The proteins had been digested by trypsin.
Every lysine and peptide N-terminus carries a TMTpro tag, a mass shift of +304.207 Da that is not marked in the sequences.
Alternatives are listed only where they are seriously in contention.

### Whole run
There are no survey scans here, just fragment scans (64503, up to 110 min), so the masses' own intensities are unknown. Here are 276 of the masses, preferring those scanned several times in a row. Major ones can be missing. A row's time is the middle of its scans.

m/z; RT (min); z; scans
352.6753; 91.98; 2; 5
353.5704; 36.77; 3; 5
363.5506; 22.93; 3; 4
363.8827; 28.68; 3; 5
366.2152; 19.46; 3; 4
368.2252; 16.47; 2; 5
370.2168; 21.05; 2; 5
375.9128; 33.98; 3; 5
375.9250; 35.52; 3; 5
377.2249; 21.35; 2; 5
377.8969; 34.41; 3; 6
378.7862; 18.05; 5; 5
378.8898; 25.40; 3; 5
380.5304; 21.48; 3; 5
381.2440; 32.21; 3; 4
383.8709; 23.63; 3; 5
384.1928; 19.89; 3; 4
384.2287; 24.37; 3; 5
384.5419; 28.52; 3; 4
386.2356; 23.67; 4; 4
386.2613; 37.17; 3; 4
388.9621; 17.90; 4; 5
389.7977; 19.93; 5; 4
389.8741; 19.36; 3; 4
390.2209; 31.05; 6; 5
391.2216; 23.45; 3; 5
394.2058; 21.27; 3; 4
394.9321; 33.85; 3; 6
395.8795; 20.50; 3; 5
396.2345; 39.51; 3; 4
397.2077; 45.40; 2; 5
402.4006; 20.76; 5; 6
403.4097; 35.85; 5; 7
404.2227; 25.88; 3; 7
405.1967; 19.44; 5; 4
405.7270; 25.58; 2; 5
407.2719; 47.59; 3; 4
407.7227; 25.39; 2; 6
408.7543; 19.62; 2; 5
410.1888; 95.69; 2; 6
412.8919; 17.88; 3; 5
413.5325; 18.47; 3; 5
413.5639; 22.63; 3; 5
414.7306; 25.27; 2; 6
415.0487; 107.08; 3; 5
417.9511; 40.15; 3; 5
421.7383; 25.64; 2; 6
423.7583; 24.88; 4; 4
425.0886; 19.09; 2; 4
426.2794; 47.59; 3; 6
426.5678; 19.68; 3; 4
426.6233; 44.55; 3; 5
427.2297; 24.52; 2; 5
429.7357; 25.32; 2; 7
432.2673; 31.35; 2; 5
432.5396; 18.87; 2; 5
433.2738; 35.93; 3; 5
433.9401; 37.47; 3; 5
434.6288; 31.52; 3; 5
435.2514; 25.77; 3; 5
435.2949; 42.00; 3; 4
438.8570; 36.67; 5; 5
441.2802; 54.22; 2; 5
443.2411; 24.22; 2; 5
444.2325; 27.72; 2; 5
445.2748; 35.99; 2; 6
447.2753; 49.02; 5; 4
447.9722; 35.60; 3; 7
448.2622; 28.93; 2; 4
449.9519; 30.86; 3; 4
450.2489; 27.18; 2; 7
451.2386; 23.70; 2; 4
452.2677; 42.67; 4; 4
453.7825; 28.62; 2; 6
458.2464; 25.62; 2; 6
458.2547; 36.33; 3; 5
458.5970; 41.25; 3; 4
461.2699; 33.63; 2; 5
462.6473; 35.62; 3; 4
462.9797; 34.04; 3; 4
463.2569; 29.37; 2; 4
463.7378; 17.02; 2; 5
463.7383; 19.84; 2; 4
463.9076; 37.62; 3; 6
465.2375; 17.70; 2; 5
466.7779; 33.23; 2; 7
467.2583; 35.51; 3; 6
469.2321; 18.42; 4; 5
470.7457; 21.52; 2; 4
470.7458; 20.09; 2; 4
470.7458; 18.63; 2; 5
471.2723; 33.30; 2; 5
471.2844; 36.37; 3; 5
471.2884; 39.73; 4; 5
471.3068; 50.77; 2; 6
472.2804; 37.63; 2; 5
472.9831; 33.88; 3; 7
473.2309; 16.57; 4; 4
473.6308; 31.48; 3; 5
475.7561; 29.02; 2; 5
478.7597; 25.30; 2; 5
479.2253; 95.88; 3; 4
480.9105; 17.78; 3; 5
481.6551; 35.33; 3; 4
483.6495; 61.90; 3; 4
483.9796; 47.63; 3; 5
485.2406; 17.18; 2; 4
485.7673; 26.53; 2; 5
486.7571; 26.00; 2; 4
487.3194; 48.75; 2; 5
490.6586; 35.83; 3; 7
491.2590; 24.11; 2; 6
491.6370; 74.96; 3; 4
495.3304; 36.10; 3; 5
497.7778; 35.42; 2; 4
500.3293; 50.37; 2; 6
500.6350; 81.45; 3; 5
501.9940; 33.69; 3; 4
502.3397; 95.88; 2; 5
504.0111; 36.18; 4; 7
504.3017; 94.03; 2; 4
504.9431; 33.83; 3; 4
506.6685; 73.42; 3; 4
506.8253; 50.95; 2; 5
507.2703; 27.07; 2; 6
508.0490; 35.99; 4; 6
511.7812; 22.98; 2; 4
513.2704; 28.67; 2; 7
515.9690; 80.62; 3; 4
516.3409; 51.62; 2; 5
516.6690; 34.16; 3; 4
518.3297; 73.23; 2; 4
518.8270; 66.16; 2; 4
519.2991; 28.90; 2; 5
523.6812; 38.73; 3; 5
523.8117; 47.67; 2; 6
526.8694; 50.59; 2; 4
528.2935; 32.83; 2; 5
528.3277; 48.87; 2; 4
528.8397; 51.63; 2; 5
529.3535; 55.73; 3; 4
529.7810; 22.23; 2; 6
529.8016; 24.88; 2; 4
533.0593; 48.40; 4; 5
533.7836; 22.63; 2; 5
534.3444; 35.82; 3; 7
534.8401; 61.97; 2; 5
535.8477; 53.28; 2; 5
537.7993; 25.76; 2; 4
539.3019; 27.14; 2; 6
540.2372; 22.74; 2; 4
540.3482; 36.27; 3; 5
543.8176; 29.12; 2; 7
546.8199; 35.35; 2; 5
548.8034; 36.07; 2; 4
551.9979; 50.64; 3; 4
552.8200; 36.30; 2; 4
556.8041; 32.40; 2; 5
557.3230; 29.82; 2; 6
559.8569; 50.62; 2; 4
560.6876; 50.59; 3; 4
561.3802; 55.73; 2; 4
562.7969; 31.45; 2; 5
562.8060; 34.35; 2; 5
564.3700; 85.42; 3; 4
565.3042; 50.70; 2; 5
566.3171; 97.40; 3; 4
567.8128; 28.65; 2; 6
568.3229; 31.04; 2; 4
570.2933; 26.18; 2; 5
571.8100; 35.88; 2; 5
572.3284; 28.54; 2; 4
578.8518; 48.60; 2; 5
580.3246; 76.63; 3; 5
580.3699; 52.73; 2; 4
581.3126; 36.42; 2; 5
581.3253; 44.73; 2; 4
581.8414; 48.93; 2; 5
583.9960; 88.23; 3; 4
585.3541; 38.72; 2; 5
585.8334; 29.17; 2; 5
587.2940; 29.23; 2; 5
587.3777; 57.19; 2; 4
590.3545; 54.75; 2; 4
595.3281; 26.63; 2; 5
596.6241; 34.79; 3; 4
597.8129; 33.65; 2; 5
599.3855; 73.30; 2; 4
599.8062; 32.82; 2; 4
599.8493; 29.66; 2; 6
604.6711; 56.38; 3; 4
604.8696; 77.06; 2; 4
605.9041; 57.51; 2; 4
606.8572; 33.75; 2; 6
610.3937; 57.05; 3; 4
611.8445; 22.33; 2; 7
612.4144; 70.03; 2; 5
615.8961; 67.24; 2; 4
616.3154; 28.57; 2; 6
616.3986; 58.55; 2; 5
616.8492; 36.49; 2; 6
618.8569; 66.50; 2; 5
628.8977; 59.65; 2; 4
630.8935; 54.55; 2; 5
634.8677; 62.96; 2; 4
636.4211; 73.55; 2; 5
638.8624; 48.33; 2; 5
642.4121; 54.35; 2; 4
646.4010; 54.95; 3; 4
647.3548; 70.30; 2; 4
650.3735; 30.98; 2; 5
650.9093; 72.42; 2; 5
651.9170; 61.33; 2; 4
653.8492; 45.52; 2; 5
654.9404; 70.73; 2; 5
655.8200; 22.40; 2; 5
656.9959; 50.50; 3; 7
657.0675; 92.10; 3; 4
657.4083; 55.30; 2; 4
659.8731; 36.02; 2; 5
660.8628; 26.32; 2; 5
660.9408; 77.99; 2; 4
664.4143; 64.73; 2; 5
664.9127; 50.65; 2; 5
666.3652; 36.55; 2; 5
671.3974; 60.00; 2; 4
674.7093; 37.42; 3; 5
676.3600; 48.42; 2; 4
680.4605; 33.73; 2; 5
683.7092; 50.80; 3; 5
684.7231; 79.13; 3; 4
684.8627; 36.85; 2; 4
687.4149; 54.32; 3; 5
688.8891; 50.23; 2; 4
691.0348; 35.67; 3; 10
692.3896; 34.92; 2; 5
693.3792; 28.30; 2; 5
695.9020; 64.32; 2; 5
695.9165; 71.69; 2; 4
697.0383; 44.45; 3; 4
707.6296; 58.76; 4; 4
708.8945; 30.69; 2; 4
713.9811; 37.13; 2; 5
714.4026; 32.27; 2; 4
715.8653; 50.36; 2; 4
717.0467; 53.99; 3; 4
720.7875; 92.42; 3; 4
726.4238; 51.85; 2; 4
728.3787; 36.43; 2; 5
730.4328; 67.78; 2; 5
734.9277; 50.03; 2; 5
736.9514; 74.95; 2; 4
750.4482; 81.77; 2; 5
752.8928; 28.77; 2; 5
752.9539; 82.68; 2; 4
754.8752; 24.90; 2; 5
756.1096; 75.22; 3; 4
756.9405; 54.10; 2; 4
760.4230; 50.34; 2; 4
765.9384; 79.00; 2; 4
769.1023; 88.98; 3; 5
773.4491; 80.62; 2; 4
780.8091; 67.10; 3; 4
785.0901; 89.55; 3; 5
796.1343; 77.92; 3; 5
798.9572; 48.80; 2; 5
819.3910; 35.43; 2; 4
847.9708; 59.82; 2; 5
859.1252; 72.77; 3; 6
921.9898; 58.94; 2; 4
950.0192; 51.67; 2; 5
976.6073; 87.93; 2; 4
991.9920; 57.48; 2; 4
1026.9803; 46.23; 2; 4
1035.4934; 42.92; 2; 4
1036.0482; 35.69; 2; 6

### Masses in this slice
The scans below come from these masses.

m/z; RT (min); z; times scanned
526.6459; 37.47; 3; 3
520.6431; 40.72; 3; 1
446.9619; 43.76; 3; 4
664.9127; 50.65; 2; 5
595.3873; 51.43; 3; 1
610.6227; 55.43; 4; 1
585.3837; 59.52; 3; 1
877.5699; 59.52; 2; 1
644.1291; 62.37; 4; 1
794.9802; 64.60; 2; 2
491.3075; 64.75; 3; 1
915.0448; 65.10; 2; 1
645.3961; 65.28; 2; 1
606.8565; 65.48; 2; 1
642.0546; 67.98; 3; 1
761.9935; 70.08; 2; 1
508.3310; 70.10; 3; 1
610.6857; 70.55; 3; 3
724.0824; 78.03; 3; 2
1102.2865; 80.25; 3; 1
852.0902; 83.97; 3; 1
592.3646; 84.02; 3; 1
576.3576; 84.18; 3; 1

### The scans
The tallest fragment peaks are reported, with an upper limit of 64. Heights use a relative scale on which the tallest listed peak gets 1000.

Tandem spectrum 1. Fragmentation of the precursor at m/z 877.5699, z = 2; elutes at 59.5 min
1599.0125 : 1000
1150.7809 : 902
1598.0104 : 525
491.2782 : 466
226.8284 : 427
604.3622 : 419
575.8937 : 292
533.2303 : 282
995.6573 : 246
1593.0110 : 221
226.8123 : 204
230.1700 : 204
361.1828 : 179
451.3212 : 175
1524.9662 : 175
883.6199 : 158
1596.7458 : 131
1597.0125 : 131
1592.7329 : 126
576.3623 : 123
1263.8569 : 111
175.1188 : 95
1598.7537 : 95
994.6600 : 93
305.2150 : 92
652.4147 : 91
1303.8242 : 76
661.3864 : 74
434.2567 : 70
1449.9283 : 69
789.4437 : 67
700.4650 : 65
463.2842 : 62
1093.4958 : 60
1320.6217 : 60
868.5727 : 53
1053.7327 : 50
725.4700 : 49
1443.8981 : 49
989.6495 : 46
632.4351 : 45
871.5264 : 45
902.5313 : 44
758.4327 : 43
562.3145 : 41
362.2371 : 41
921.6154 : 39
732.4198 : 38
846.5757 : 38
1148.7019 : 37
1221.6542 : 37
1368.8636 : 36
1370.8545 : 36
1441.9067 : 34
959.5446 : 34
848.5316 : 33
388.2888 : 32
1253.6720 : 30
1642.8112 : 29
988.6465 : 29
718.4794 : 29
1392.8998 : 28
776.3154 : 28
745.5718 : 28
Peptide: GEIPGLKK (confidence 0.99)
What each peak is:
y1	451.32
y2	883.62
y4	1053.73
y5	1150.78
y5^2	575.89
y6	1263.86
y6^2	632.44
y7	1392.90
b1	362.24
b2	491.28
b3	604.36
b5	758.43
b6	871.53
b7	1303.82
b7^2	652.41
a2	463.28
a3	576.36
precursor-H2O^2	868.57
int PGLK	700.47
tag ion	305.22
Probably co-isolated: EGAVAGIGFDGDADR/2 at m/z 877.44, with y1 175.12, y3 361.18, y5 533.23, b3 562.31, b4 661.39, b5 732.42, b6 789.44, b7 902.53, b8 959.54, y11 1093.50, y14 1320.62

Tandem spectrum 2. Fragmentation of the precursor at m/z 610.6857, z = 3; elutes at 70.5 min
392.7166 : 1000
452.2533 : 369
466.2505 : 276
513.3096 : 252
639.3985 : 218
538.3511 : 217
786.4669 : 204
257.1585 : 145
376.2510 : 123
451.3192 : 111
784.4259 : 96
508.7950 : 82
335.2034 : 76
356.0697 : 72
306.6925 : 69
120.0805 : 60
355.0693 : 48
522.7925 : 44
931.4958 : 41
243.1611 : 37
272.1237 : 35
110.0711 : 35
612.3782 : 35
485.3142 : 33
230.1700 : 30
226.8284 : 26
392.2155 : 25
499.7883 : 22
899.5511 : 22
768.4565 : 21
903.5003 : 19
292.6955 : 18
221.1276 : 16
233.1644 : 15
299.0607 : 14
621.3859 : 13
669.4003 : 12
Peptide: AHVGDFIFTSK (confidence 0.99)
What each peak is:
y1	451.32
y2	538.35
y3	639.40
y4	786.47
y5	899.55
b1	376.25
b2	513.31
b2^2	257.16
b3	612.38
b3^2	306.69
b4	669.40
b4^2	335.20
b5	784.43
b5^2	392.72
b6	931.50
b6^2	466.25
b7^2	522.79
y3-H2O	621.39
y4-H2O	768.46
a2	485.31
a6	903.50
int VGD	272.12
imm(H)	110.07
imm(F)	120.08

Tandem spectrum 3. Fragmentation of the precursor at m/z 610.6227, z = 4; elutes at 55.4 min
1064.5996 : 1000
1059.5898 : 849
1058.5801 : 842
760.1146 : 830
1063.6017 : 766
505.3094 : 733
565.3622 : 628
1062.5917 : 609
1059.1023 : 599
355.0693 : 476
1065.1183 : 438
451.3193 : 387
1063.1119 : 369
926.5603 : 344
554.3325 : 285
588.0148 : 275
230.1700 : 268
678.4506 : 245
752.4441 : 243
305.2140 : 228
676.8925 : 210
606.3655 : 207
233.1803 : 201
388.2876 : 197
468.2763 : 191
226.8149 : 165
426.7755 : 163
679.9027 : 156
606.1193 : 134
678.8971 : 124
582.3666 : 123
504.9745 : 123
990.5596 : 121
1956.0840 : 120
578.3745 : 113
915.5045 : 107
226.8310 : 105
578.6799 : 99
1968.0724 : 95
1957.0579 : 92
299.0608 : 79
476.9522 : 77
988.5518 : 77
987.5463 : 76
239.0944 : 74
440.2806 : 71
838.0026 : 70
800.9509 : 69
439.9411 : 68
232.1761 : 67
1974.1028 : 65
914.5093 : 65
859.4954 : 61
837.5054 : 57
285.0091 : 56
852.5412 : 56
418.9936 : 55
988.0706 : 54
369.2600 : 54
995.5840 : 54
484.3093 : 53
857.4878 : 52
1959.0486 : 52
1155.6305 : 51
Peptide: KDKNDFTLNK (confidence 0.99)
What each peak is:
y1	451.32
y2	565.36
y3	678.45
y5	926.56
y7	1155.63
b1^2	369.26
b2	852.54
b2^2	426.78
b5^3	505.31
b6^3	554.33
b7^3	588.01
precursor-H2O^4	606.12
precursor-NH3^4	606.37
tag ion	305.21

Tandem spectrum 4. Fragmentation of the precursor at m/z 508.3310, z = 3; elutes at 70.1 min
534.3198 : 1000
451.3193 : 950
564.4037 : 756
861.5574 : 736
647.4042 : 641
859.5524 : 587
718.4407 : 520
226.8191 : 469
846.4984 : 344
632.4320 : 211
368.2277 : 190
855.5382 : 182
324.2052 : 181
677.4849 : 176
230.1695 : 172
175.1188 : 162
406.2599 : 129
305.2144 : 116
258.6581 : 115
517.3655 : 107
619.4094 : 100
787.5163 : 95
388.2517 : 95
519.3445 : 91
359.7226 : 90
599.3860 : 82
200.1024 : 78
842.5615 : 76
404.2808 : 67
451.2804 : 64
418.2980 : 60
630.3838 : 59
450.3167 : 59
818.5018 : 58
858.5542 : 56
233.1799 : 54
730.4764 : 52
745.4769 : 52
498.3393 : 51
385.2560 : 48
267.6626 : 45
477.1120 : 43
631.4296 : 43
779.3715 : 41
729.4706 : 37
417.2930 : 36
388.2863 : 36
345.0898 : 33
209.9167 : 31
Peptide: TQLAQIIK (confidence 0.99)
What each peak is:
y1	451.32
y2	564.40
y3	677.48
b1	406.26
b2	534.32
b3	647.40
b4	718.44
b5	846.50
y5-NH3	859.55
a3	619.41
a5	818.50
int AQ	200.10
tag ion	305.21

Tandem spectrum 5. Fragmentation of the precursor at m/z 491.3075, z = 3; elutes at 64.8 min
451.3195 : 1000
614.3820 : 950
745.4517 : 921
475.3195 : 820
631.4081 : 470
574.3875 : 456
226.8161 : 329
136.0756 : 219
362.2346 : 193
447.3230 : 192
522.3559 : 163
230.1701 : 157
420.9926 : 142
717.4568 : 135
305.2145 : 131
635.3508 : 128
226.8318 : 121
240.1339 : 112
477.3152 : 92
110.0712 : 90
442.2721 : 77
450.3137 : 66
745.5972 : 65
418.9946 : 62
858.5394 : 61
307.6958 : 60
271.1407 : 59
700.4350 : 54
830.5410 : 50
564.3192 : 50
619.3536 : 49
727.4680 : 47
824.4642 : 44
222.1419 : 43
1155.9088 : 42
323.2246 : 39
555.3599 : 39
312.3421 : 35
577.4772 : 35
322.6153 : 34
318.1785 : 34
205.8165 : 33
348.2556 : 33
Peptide: GIVGNIYK (confidence 0.99)
What each peak is:
y1	451.32
y2	614.38
y2^2	307.70
y3	727.47
b1	362.23
b2	475.32
b3	574.39
b4	631.41
b5	745.45
b6	858.54
a2	447.32
a5	717.46
a6	830.54
int VGN	271.14
imm(Y)	136.08
tag ion	305.21

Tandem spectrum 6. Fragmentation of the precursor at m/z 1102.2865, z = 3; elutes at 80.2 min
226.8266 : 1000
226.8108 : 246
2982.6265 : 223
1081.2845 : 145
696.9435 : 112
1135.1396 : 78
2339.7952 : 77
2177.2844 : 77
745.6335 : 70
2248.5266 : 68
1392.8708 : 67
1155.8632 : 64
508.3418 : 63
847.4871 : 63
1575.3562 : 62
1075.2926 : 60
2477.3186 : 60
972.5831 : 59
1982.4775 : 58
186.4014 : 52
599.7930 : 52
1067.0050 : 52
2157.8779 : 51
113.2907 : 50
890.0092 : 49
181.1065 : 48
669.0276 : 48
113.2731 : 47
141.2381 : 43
Peptide: ETNVVLKPGMTFTIEPM[+15.9949]VNAGK (confidence 0.55)
What each peak is:
y2	508.34
b5	847.49
b7	1392.87
b7^2	696.94
b11^2	890.01
b15^2	1135.14
y7-CH4SO	972.58

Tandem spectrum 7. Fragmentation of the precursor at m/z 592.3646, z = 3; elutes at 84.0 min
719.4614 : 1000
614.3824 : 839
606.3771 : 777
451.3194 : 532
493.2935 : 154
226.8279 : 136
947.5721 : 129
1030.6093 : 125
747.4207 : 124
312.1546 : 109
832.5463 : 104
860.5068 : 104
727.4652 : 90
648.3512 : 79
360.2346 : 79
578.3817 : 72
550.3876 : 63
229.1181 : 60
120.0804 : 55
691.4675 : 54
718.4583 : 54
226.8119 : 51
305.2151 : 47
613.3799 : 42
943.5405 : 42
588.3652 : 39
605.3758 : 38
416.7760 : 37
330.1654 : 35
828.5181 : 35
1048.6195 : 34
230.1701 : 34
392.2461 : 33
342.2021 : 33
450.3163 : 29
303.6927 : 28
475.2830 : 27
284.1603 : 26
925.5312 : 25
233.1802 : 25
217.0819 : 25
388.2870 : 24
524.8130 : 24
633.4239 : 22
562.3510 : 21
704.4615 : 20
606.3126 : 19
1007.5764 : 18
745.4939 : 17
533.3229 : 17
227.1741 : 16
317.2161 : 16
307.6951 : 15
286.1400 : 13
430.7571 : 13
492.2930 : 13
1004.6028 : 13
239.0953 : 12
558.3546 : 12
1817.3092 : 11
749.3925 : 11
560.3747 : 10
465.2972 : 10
Peptide: STLIIDTLYK (confidence 0.99)
What each peak is:
y1	451.32
y2	614.38
y2^2	307.70
y3	727.47
y4	828.52
y5	943.54
b1	392.25
b2	493.29
b3	606.38
b4	719.46
b5	832.55
b6	947.57
b7	1048.62
y5-H2O	925.53
b2-H2O	475.28
b3-H2O	588.37
b7-H2O	1030.61
a2	465.30
a3	578.38
a4	691.47
int DT	217.08
int LI	227.17
int ID	229.12
int IDT-H2O	312.15
int IDT	330.17
int IID	342.20
tag ion	305.22

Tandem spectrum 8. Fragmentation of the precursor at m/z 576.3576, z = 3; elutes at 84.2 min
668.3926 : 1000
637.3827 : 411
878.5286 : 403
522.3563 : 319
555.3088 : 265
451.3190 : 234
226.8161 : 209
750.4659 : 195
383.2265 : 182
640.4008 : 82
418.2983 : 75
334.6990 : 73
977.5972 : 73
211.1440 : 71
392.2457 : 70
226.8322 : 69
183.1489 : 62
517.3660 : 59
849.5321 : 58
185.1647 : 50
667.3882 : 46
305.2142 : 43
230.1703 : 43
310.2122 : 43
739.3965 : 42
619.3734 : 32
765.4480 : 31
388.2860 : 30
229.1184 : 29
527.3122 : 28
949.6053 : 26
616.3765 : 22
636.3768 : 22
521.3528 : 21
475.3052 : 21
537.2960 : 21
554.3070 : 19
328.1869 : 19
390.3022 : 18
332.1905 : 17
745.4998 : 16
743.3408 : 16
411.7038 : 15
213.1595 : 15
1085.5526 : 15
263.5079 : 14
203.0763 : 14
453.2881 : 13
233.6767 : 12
Peptide: SYLPLVIDAK (confidence 0.99)
What each peak is:
y1	451.32
y2	522.36
y3	637.38
y4	750.47
y5	849.53
b1	392.25
b2	555.31
b3	668.39
b4	765.45
b5	878.53
b6	977.60
y3-H2O	619.37
b2-H2O	537.30
a2	527.31
a3	640.40
a6	949.61
int LP-CO	183.15
int LV-CO	185.16
int LP	211.14
int LV	213.16
int ID	229.12
int PLV	310.21
int VID	328.19
tag ion	305.21

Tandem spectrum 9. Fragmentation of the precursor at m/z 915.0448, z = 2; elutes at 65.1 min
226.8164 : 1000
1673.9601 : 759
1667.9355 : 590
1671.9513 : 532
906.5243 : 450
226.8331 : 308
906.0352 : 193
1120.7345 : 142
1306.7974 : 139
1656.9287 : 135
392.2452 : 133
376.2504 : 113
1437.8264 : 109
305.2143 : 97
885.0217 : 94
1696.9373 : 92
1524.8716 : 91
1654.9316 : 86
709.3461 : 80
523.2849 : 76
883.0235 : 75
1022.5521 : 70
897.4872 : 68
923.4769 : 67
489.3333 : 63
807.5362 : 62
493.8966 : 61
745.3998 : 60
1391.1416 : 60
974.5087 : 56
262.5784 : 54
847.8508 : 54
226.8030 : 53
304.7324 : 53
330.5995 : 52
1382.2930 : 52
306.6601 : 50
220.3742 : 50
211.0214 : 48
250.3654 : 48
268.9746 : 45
Peptide: SMGETLVSLKR (confidence 0.99)
What each peak is:
y4	807.54
y7	1120.73
y9	1306.80
y10	1437.83
b1	392.25
b2	523.28
b4	709.35
b6	923.48
b7	1022.55
precursor-H2O^2	906.04
precursor-NH3^2	906.52
tag ion	305.21

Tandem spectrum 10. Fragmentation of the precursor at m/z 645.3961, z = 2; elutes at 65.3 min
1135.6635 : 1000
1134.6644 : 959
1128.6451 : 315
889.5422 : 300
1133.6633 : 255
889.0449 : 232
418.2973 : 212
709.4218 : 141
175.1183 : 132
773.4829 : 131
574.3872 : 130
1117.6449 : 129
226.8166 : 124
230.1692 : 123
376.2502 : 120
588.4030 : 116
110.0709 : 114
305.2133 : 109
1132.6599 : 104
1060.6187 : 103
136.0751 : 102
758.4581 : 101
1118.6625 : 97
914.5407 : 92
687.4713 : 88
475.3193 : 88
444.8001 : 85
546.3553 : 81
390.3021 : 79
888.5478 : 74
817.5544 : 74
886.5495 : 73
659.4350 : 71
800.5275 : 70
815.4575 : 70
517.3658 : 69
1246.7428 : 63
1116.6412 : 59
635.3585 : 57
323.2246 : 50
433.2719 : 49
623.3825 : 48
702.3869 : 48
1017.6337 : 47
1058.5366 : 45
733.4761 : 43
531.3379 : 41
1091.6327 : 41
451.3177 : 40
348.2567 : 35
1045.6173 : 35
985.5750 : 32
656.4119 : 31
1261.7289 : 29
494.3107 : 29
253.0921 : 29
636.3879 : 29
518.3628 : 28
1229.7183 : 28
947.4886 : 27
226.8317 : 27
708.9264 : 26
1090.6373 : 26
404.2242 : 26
Peptide: AVLANLTAGR (confidence 0.90)
What each peak is:
y1	175.12
y4	404.22
y7	702.39
y9	914.54
b1	376.25
b2	475.32
b3	588.40
b4	659.44
b5	773.48
a1	348.26
precursor-H2O^2	636.39
tag ion	305.21
Probably co-isolated: IVGLQTEAPLKR/3 at m/z 645.07, with b2 517.37, b3 574.39, b4 687.47, y4 817.55, y6 1017.63, b7 1045.62, y8 1246.74

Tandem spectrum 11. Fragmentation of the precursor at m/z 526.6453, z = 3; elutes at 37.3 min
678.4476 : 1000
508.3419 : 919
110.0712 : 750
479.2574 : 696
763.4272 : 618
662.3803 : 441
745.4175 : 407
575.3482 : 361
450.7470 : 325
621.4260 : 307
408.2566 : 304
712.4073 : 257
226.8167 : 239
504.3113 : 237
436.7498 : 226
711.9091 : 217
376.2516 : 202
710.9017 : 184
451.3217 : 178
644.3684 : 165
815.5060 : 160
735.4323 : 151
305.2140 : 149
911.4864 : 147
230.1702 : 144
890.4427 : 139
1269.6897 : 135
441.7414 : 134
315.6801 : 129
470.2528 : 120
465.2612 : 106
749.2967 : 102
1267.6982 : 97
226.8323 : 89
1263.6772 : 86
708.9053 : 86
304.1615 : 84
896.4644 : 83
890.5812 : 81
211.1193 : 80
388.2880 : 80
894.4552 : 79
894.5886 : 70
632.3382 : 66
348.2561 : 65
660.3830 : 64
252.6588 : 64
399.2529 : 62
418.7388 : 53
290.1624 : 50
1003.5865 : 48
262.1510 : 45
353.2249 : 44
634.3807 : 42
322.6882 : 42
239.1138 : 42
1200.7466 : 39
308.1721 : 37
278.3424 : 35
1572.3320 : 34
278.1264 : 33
Peptide: AQASTHGIGK (confidence 0.99)
What each peak is:
y1	451.32
y2	508.34
y3	621.43
y4	678.45
y5	815.51
y5^2	408.26
y7	1003.59
b1	376.25
b2	504.31
b3	575.35
b4	662.38
b5	763.43
b6^2	450.75
b7^2	479.26
b4-H2O	644.37
b5-H2O	745.42
b6-H2O^2	441.74
b7-H2O^2	470.25
a1	348.26
a4	634.38
a5	735.43
int TH-CO	211.12
int TH	239.11
int HGI	308.17
imm(H)	110.07
tag ion	305.21

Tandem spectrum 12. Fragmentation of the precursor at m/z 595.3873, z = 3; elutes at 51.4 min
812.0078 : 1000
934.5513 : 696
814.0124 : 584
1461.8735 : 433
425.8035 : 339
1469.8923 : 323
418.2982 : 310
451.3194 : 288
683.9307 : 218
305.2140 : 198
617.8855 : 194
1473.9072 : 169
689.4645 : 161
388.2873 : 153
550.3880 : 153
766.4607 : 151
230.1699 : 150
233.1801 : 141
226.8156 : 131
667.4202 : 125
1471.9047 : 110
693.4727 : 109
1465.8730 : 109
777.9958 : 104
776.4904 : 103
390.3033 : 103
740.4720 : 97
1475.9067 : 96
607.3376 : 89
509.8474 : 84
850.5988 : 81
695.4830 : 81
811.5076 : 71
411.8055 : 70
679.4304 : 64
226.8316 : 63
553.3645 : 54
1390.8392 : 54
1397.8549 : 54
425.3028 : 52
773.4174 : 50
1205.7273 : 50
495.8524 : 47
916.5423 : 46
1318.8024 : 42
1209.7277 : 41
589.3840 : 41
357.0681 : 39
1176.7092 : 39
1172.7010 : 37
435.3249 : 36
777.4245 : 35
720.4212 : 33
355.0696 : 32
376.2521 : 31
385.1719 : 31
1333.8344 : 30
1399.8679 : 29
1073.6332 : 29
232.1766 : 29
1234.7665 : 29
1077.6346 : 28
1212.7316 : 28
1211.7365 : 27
Peptide: LKPASEVK (confidence 0.99)
What each peak is:
y1	451.32
y2	550.39
y3	679.43
y4	766.46
y6	934.55
y7^2	683.93
b1	418.30
b2	850.60
b2^2	425.80
b4^2	509.85
b5^2	553.36
b6	1234.77
b6^2	617.89
b7	1333.83
b7^2	667.42
y6-H2O	916.54
a1	390.30
precursor-H2O^3	589.38
int PASE	385.17
tag ion	305.21

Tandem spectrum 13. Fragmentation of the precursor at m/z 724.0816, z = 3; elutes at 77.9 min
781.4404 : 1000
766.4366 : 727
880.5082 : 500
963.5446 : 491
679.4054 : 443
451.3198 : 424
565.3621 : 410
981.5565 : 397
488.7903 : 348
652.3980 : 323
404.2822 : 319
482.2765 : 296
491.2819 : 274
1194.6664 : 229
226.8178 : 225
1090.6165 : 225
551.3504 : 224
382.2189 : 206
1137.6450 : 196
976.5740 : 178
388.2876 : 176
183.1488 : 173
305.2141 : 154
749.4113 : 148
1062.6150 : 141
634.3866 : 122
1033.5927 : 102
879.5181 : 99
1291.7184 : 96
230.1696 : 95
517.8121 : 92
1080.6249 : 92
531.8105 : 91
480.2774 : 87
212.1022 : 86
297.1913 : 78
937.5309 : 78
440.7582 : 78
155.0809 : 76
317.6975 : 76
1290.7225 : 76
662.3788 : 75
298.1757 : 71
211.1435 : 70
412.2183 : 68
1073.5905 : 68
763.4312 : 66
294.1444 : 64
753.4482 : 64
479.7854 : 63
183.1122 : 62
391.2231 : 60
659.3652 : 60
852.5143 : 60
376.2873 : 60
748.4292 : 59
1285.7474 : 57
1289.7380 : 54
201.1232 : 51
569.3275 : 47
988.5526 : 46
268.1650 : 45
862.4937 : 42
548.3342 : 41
Peptide: VFTEVTVGGPLSNNK (confidence 0.99)
What each peak is:
y1	451.32
y2	565.36
y3	679.41
y4	766.44
y5	879.52
y6	976.57
y6^2	488.79
y7	1033.59
y8	1090.62
y10	1290.72
b1	404.28
b2	551.35
b3	652.40
b4	781.44
b5	880.51
b6	981.56
b7	1080.62
b8	1137.65
b9	1194.67
b10	1291.72
y2-NH3	548.33
y3-NH3	662.38
y4-H2O	748.43
y4-NH3	749.41
y6-H2O^2	479.79
y6-NH3^2	480.28
y8-NH3	1073.59
b3-H2O	634.39
b4-H2O	763.43
b5-H2O	862.49
b6-H2O	963.54
b7-H2O	1062.62
a1	376.29
a4	753.45
a5	852.51
int GP	155.08
int VT-H2O	183.11
int PL-CO	183.15
int VT	201.12
int PL	211.14
int GGP	212.10
int GPL	268.17
int PLS	298.18
int PLSN	412.22
tag ion	305.21

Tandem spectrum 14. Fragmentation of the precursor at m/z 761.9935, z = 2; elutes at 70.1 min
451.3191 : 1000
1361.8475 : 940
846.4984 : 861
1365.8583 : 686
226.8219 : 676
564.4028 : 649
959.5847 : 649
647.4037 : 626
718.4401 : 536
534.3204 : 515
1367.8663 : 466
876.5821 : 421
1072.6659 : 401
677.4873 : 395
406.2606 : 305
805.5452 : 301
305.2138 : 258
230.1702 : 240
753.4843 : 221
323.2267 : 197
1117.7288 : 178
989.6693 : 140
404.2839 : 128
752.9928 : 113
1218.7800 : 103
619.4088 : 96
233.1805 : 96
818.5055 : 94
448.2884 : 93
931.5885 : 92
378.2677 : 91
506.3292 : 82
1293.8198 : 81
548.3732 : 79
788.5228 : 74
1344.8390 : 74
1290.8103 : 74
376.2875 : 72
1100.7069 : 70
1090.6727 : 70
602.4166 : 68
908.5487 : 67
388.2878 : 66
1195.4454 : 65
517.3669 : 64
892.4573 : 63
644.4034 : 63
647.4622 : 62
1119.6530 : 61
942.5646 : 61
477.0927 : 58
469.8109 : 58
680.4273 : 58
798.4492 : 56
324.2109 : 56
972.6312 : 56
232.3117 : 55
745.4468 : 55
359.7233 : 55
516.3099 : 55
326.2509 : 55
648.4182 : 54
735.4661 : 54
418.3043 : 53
The same neutral mass as scan 4, in a different charge state and at about the same time. Recurring here: scan 4's b1, b2, b3, b4, b5, y1, y2 and y3.
Peptide: TQLAQIIK (confidence 0.99)
What each peak is:
y1	451.32
y2	564.40
y3	677.49
y4	805.55
y5	876.58
y6	989.67
y7	1117.73
b1	406.26
b2	534.32
b3	647.40
b4	718.44
b5	846.50
b6	959.58
b7	1072.67
y4-NH3	788.52
y6-NH3	972.63
y7-NH3	1100.71
b2-H2O	516.31
b6-NH3	942.56
a1	378.27
a2	506.33
a3	619.41
a5	818.51
a6	931.59
precursor-H2O^2	752.99
precursor-NH3^2	753.48
tag ion	305.21

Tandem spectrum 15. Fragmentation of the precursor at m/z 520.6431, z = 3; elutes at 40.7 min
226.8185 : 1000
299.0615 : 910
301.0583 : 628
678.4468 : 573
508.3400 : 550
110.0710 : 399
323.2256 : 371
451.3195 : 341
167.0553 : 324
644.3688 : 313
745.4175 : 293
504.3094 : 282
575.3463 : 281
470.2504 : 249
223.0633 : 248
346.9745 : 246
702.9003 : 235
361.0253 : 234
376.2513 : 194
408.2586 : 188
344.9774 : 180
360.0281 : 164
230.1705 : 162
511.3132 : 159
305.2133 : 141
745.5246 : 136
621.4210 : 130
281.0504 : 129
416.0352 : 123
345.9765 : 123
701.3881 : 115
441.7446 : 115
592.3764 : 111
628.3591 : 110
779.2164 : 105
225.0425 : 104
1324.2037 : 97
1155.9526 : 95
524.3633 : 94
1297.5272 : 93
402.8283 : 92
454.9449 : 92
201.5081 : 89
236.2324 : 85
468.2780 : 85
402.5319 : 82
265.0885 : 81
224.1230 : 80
Compared with scan 11, the neutral mass is about 18.01 Da lighter. The peaks in common include that scan's b1, b2, b3, y1, y2, y3, y4 and y5^2. Moved by the same mass, divided by the ion's charge: that scan's b4 to 644.37, b5 to 745.42, b6^2 to 441.74, b7^2 to 470.25.
Peptide: AQAS[-18.0106]THGIGK (confidence 0.55); AQAST[-18.0106]HGIGK (confidence 0.30)
The fragments leave the site open.
What each peak is (best match):
y1	451.32
y2	508.34
y3	621.42
y4	678.45
y5^2	408.26
b1	376.25
b2	504.31
b3	575.35
b4	644.37
b5	745.42
b6^2	441.74
b7^2	470.25
imm(H)	110.07
tag ion	305.21

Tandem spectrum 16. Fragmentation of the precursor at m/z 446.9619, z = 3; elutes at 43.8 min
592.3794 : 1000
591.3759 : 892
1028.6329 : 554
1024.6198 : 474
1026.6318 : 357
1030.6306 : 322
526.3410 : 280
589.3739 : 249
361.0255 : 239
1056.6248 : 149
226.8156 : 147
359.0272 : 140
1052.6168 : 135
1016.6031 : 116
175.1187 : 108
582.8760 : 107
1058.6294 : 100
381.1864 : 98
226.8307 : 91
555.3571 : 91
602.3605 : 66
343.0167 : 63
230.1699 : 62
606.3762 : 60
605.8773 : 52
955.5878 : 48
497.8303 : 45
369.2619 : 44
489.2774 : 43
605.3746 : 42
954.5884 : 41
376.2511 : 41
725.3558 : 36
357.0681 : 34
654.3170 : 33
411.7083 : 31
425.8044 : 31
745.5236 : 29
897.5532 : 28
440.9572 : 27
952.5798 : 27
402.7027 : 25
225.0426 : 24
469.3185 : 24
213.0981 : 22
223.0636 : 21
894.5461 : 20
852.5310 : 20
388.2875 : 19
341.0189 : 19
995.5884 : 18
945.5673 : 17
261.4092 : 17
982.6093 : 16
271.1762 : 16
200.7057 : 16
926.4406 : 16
Peptide: KLSGGIR (confidence 0.85)
What each peak is:
y1	175.12
y5	489.28
y6	602.36
b1^2	369.26
b2^2	425.80
b3^2	469.32
b4^2	497.83
b5^2	526.34
y2-NH3	271.18
precursor-H2O^3	440.96

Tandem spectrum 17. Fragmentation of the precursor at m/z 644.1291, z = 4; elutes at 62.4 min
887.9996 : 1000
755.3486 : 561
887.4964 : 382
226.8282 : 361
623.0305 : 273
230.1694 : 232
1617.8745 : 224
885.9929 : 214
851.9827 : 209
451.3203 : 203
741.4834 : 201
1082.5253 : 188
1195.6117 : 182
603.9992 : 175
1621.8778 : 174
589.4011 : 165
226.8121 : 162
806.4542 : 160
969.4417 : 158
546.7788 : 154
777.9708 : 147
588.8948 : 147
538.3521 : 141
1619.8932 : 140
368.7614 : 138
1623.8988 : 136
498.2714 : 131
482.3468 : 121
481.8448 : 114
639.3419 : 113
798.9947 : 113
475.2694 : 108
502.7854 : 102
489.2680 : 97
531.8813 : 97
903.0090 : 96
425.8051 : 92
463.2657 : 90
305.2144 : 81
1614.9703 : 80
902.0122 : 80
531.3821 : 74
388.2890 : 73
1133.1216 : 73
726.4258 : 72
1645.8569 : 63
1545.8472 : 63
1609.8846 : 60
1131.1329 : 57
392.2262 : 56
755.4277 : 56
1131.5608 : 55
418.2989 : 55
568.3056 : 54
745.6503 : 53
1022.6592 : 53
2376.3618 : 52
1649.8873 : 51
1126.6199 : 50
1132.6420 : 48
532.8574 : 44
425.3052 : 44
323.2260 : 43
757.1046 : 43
Peptide: LGGGHGGHN[+0.9840]GLKDIISK (confidence 0.90)
What each peak is:
y1	451.32
y2	538.35
y8^2	741.48
y9^2	798.99
b1	418.30
b5	726.43
b6^2	392.23
b8^2	489.27
b9^2	546.78
b13^3	604.00
b10-H2O	1131.56
tag ion	305.21

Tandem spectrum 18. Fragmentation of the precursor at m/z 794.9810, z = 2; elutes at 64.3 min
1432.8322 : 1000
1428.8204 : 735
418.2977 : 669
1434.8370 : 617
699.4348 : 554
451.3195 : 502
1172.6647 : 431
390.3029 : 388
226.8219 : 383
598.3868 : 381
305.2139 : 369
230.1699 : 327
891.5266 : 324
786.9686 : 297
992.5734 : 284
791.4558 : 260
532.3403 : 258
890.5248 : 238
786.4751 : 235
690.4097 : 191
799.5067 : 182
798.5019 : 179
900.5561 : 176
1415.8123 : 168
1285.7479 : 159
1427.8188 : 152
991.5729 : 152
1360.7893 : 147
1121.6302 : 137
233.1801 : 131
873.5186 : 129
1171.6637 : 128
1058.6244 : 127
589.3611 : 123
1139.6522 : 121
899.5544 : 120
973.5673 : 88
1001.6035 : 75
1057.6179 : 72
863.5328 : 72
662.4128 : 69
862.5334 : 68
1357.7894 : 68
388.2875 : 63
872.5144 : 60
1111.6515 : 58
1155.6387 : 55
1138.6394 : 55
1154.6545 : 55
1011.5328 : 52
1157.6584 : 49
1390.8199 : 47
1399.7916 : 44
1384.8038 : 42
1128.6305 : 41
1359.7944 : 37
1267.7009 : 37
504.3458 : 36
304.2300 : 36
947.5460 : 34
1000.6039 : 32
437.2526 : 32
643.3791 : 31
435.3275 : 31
Peptide: INGTTVTFK (confidence 0.99)
What each peak is:
y1	451.32
y2	598.39
y3	699.43
y4	798.50
y5	899.55
y6	1000.60
y7	1057.62
y8	1171.66
b1	418.30
b2	532.34
b3	589.36
b4	690.41
b5	791.46
b6	890.52
b7	991.57
b8	1138.64
b6-H2O	872.51
b7-H2O	973.57
a1	390.30
a2	504.35
a4	662.41
a6	862.53
tag ion	305.21
y4 isotope	799.51
a6 isotope	863.53

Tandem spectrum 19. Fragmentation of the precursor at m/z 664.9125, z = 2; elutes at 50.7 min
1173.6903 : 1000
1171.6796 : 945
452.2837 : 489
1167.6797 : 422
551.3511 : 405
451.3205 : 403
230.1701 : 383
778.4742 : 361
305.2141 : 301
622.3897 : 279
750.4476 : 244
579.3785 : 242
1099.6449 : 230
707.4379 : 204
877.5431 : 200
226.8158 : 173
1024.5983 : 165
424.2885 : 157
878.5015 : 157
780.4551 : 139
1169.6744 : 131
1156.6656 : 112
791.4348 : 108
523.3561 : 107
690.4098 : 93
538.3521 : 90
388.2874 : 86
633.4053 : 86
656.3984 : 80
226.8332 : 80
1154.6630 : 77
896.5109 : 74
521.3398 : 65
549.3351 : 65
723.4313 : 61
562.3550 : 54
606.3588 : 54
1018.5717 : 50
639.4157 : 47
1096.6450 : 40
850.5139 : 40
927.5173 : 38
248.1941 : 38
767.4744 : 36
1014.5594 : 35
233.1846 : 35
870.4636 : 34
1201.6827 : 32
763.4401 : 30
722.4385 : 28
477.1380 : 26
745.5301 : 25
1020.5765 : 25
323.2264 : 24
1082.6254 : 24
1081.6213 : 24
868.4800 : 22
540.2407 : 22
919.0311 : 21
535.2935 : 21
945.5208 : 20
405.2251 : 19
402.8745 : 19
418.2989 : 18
Peptide: unassigned

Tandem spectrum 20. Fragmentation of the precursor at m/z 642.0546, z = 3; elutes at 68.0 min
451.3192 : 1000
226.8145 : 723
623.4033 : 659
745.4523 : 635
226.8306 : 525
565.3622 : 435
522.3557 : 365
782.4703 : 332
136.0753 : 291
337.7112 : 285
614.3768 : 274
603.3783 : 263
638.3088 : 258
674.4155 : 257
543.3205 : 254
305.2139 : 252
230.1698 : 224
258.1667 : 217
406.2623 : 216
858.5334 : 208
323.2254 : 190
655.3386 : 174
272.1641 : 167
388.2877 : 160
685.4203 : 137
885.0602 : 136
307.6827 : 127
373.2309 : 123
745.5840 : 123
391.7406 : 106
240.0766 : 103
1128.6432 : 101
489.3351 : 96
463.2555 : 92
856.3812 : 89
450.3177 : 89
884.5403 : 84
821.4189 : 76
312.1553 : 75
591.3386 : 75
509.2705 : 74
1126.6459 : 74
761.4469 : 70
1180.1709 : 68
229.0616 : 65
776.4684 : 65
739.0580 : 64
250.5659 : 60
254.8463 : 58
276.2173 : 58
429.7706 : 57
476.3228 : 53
Peptide: ALNAAIVGQPAYK (confidence 0.99)
What each peak is:
y1	451.32
y2	614.38
y3	685.42
y4	782.47
y4^2	391.74
b2	489.34
b3	603.38
b4	674.42
b5	745.45
b6	858.53
imm(Y)	136.08
tag ion	305.21

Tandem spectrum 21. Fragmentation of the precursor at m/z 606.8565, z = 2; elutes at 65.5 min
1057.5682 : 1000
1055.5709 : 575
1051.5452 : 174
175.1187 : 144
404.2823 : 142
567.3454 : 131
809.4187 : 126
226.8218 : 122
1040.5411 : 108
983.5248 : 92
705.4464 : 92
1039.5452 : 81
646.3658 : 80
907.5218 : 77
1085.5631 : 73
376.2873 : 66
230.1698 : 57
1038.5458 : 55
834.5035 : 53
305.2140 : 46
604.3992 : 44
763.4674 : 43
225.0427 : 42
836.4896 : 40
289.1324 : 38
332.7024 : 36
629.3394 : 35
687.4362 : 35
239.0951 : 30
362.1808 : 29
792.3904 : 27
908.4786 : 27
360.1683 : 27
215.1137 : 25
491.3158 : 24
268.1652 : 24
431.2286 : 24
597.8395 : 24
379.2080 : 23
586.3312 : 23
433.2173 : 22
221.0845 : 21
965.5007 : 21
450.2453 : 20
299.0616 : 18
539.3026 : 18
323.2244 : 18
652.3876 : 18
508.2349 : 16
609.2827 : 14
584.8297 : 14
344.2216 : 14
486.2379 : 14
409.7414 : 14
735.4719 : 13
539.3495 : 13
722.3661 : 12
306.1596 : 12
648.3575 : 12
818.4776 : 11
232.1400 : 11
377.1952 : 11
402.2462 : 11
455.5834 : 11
Peptide: VYPVAFGR (confidence 0.99)
What each peak is:
y1	175.12
y2	232.14
y3	379.21
y4	450.25
y6	646.37
b1	404.28
b2	567.35
b4	763.47
b5	834.50
y2-NH3	215.11
y3-NH3	362.18
y4-NH3	433.22
y6-NH3	629.34
a1	376.29
a2	539.35
a4	735.47
int PVA	268.17
int YPVA	431.23
tag ion	305.21

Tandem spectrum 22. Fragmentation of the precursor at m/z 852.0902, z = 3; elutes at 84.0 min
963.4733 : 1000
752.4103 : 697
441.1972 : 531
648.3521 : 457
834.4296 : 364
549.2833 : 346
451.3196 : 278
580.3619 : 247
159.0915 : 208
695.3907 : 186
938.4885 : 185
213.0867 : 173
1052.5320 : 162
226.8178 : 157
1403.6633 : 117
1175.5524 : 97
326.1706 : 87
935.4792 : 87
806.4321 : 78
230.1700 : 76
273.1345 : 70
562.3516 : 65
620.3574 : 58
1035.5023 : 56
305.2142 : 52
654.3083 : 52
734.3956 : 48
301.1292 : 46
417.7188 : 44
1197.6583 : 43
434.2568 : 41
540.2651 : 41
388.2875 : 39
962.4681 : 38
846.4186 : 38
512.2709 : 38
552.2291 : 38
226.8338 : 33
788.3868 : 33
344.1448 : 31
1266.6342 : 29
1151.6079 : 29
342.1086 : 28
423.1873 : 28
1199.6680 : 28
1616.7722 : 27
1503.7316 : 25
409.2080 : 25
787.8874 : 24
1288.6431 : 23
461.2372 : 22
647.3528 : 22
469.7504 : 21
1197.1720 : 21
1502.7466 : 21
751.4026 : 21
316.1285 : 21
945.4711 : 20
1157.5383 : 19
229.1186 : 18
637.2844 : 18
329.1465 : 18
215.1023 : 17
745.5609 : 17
Peptide: EDVWEPDLDVNWGDEK (confidence 0.99)
What each peak is:
y1	451.32
y2	580.36
y3	695.39
y4	752.41
y5	938.49
y5^2	469.75
y6	1052.53
y7	1151.61
y8	1266.63
b1	434.26
b2	549.28
b3	648.35
b4	834.43
b5	963.47
b7	1175.55
b8	1288.64
b9	1403.66
b11	1616.77
y2-H2O	562.35
y4-H2O	734.40
y5-NH3^2	461.24
y6-NH3	1035.50
y11-NH3^2	787.89
b5-H2O	945.47
b7-H2O	1157.54
a3	620.36
a4	806.43
a5	935.48
precursor-NH3^3	846.42
int PD	213.09
int DV	215.10
int DL	229.12
int NW-CO	273.13
int NW	301.13
int WE	316.13
int PDL	326.17
int DVN	329.15
int DLD	344.14
int PDLD	441.20
int PDLDV	540.27
int PDLDVN	654.31
imm(W)	159.09
tag ion	305.21
y11-NH3^2 isotope	788.39

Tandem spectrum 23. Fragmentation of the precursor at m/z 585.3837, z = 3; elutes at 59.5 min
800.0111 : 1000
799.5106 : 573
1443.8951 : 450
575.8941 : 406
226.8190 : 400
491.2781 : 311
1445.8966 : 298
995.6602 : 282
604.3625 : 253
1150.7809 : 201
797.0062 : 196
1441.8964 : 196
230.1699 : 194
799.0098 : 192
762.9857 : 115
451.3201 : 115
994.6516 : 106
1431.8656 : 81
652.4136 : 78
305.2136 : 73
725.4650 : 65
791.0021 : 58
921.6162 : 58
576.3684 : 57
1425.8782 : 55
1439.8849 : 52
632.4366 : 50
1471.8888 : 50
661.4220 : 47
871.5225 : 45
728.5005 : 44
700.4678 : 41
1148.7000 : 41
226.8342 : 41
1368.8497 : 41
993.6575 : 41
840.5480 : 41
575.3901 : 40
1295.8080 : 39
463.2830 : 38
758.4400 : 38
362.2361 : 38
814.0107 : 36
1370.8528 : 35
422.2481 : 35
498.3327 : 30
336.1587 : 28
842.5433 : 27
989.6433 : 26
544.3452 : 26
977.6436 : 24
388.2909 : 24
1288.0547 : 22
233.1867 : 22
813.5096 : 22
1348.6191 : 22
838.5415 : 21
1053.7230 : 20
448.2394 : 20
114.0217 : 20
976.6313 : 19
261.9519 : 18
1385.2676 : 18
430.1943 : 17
The same neutral mass as scan 1, in a different charge state and at about the same time. The peaks in common include scan 1's b5, b6, b7^2, y1, y4, y5, y5^2 and y6^2.
Peptide: GEIPGLKK (confidence 0.99)
What each peak is:
y1	451.32
y4	1053.72
y5	1150.78
y5^2	575.89
y6^2	632.44
b1	362.24
b2	491.28
b3	604.36
b5	758.44
b6	871.52
b7^2	652.41
a2	463.28
a3	576.37
int PGLK	700.47
tag ion	305.21

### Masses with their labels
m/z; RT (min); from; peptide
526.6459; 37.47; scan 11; AQASTHGIGK
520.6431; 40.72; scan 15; AQAS[-18.0106]THGIGK (site uncertain)
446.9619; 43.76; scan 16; KLSGGIR
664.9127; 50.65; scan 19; unknown
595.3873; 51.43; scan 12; LKPASEVK
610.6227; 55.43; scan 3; KDKNDFTLNK
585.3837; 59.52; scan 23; GEIPGLKK
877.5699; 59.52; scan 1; GEIPGLKK
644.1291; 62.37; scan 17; LGGGHGGHN[+0.9840]GLKDIISK
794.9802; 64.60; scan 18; INGTTVTFK
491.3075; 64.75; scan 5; GIVGNIYK
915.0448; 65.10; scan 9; SMGETLVSLKR
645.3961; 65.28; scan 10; AVLANLTAGR
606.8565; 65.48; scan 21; VYPVAFGR
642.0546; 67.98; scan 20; ALNAAIVGQPAYK
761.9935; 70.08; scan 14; TQLAQIIK
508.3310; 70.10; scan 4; TQLAQIIK
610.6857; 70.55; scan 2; AHVGDFIFTSK
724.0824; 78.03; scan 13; VFTEVTVGGPLSNNK
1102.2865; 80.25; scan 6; ETNVVLKPGMTFTIEPM[+15.9949]VNAGK (uncertain)
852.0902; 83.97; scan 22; EDVWEPDLDVNWGDEK
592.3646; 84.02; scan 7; STLIIDTLYK
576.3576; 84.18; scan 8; SYLPLVIDAK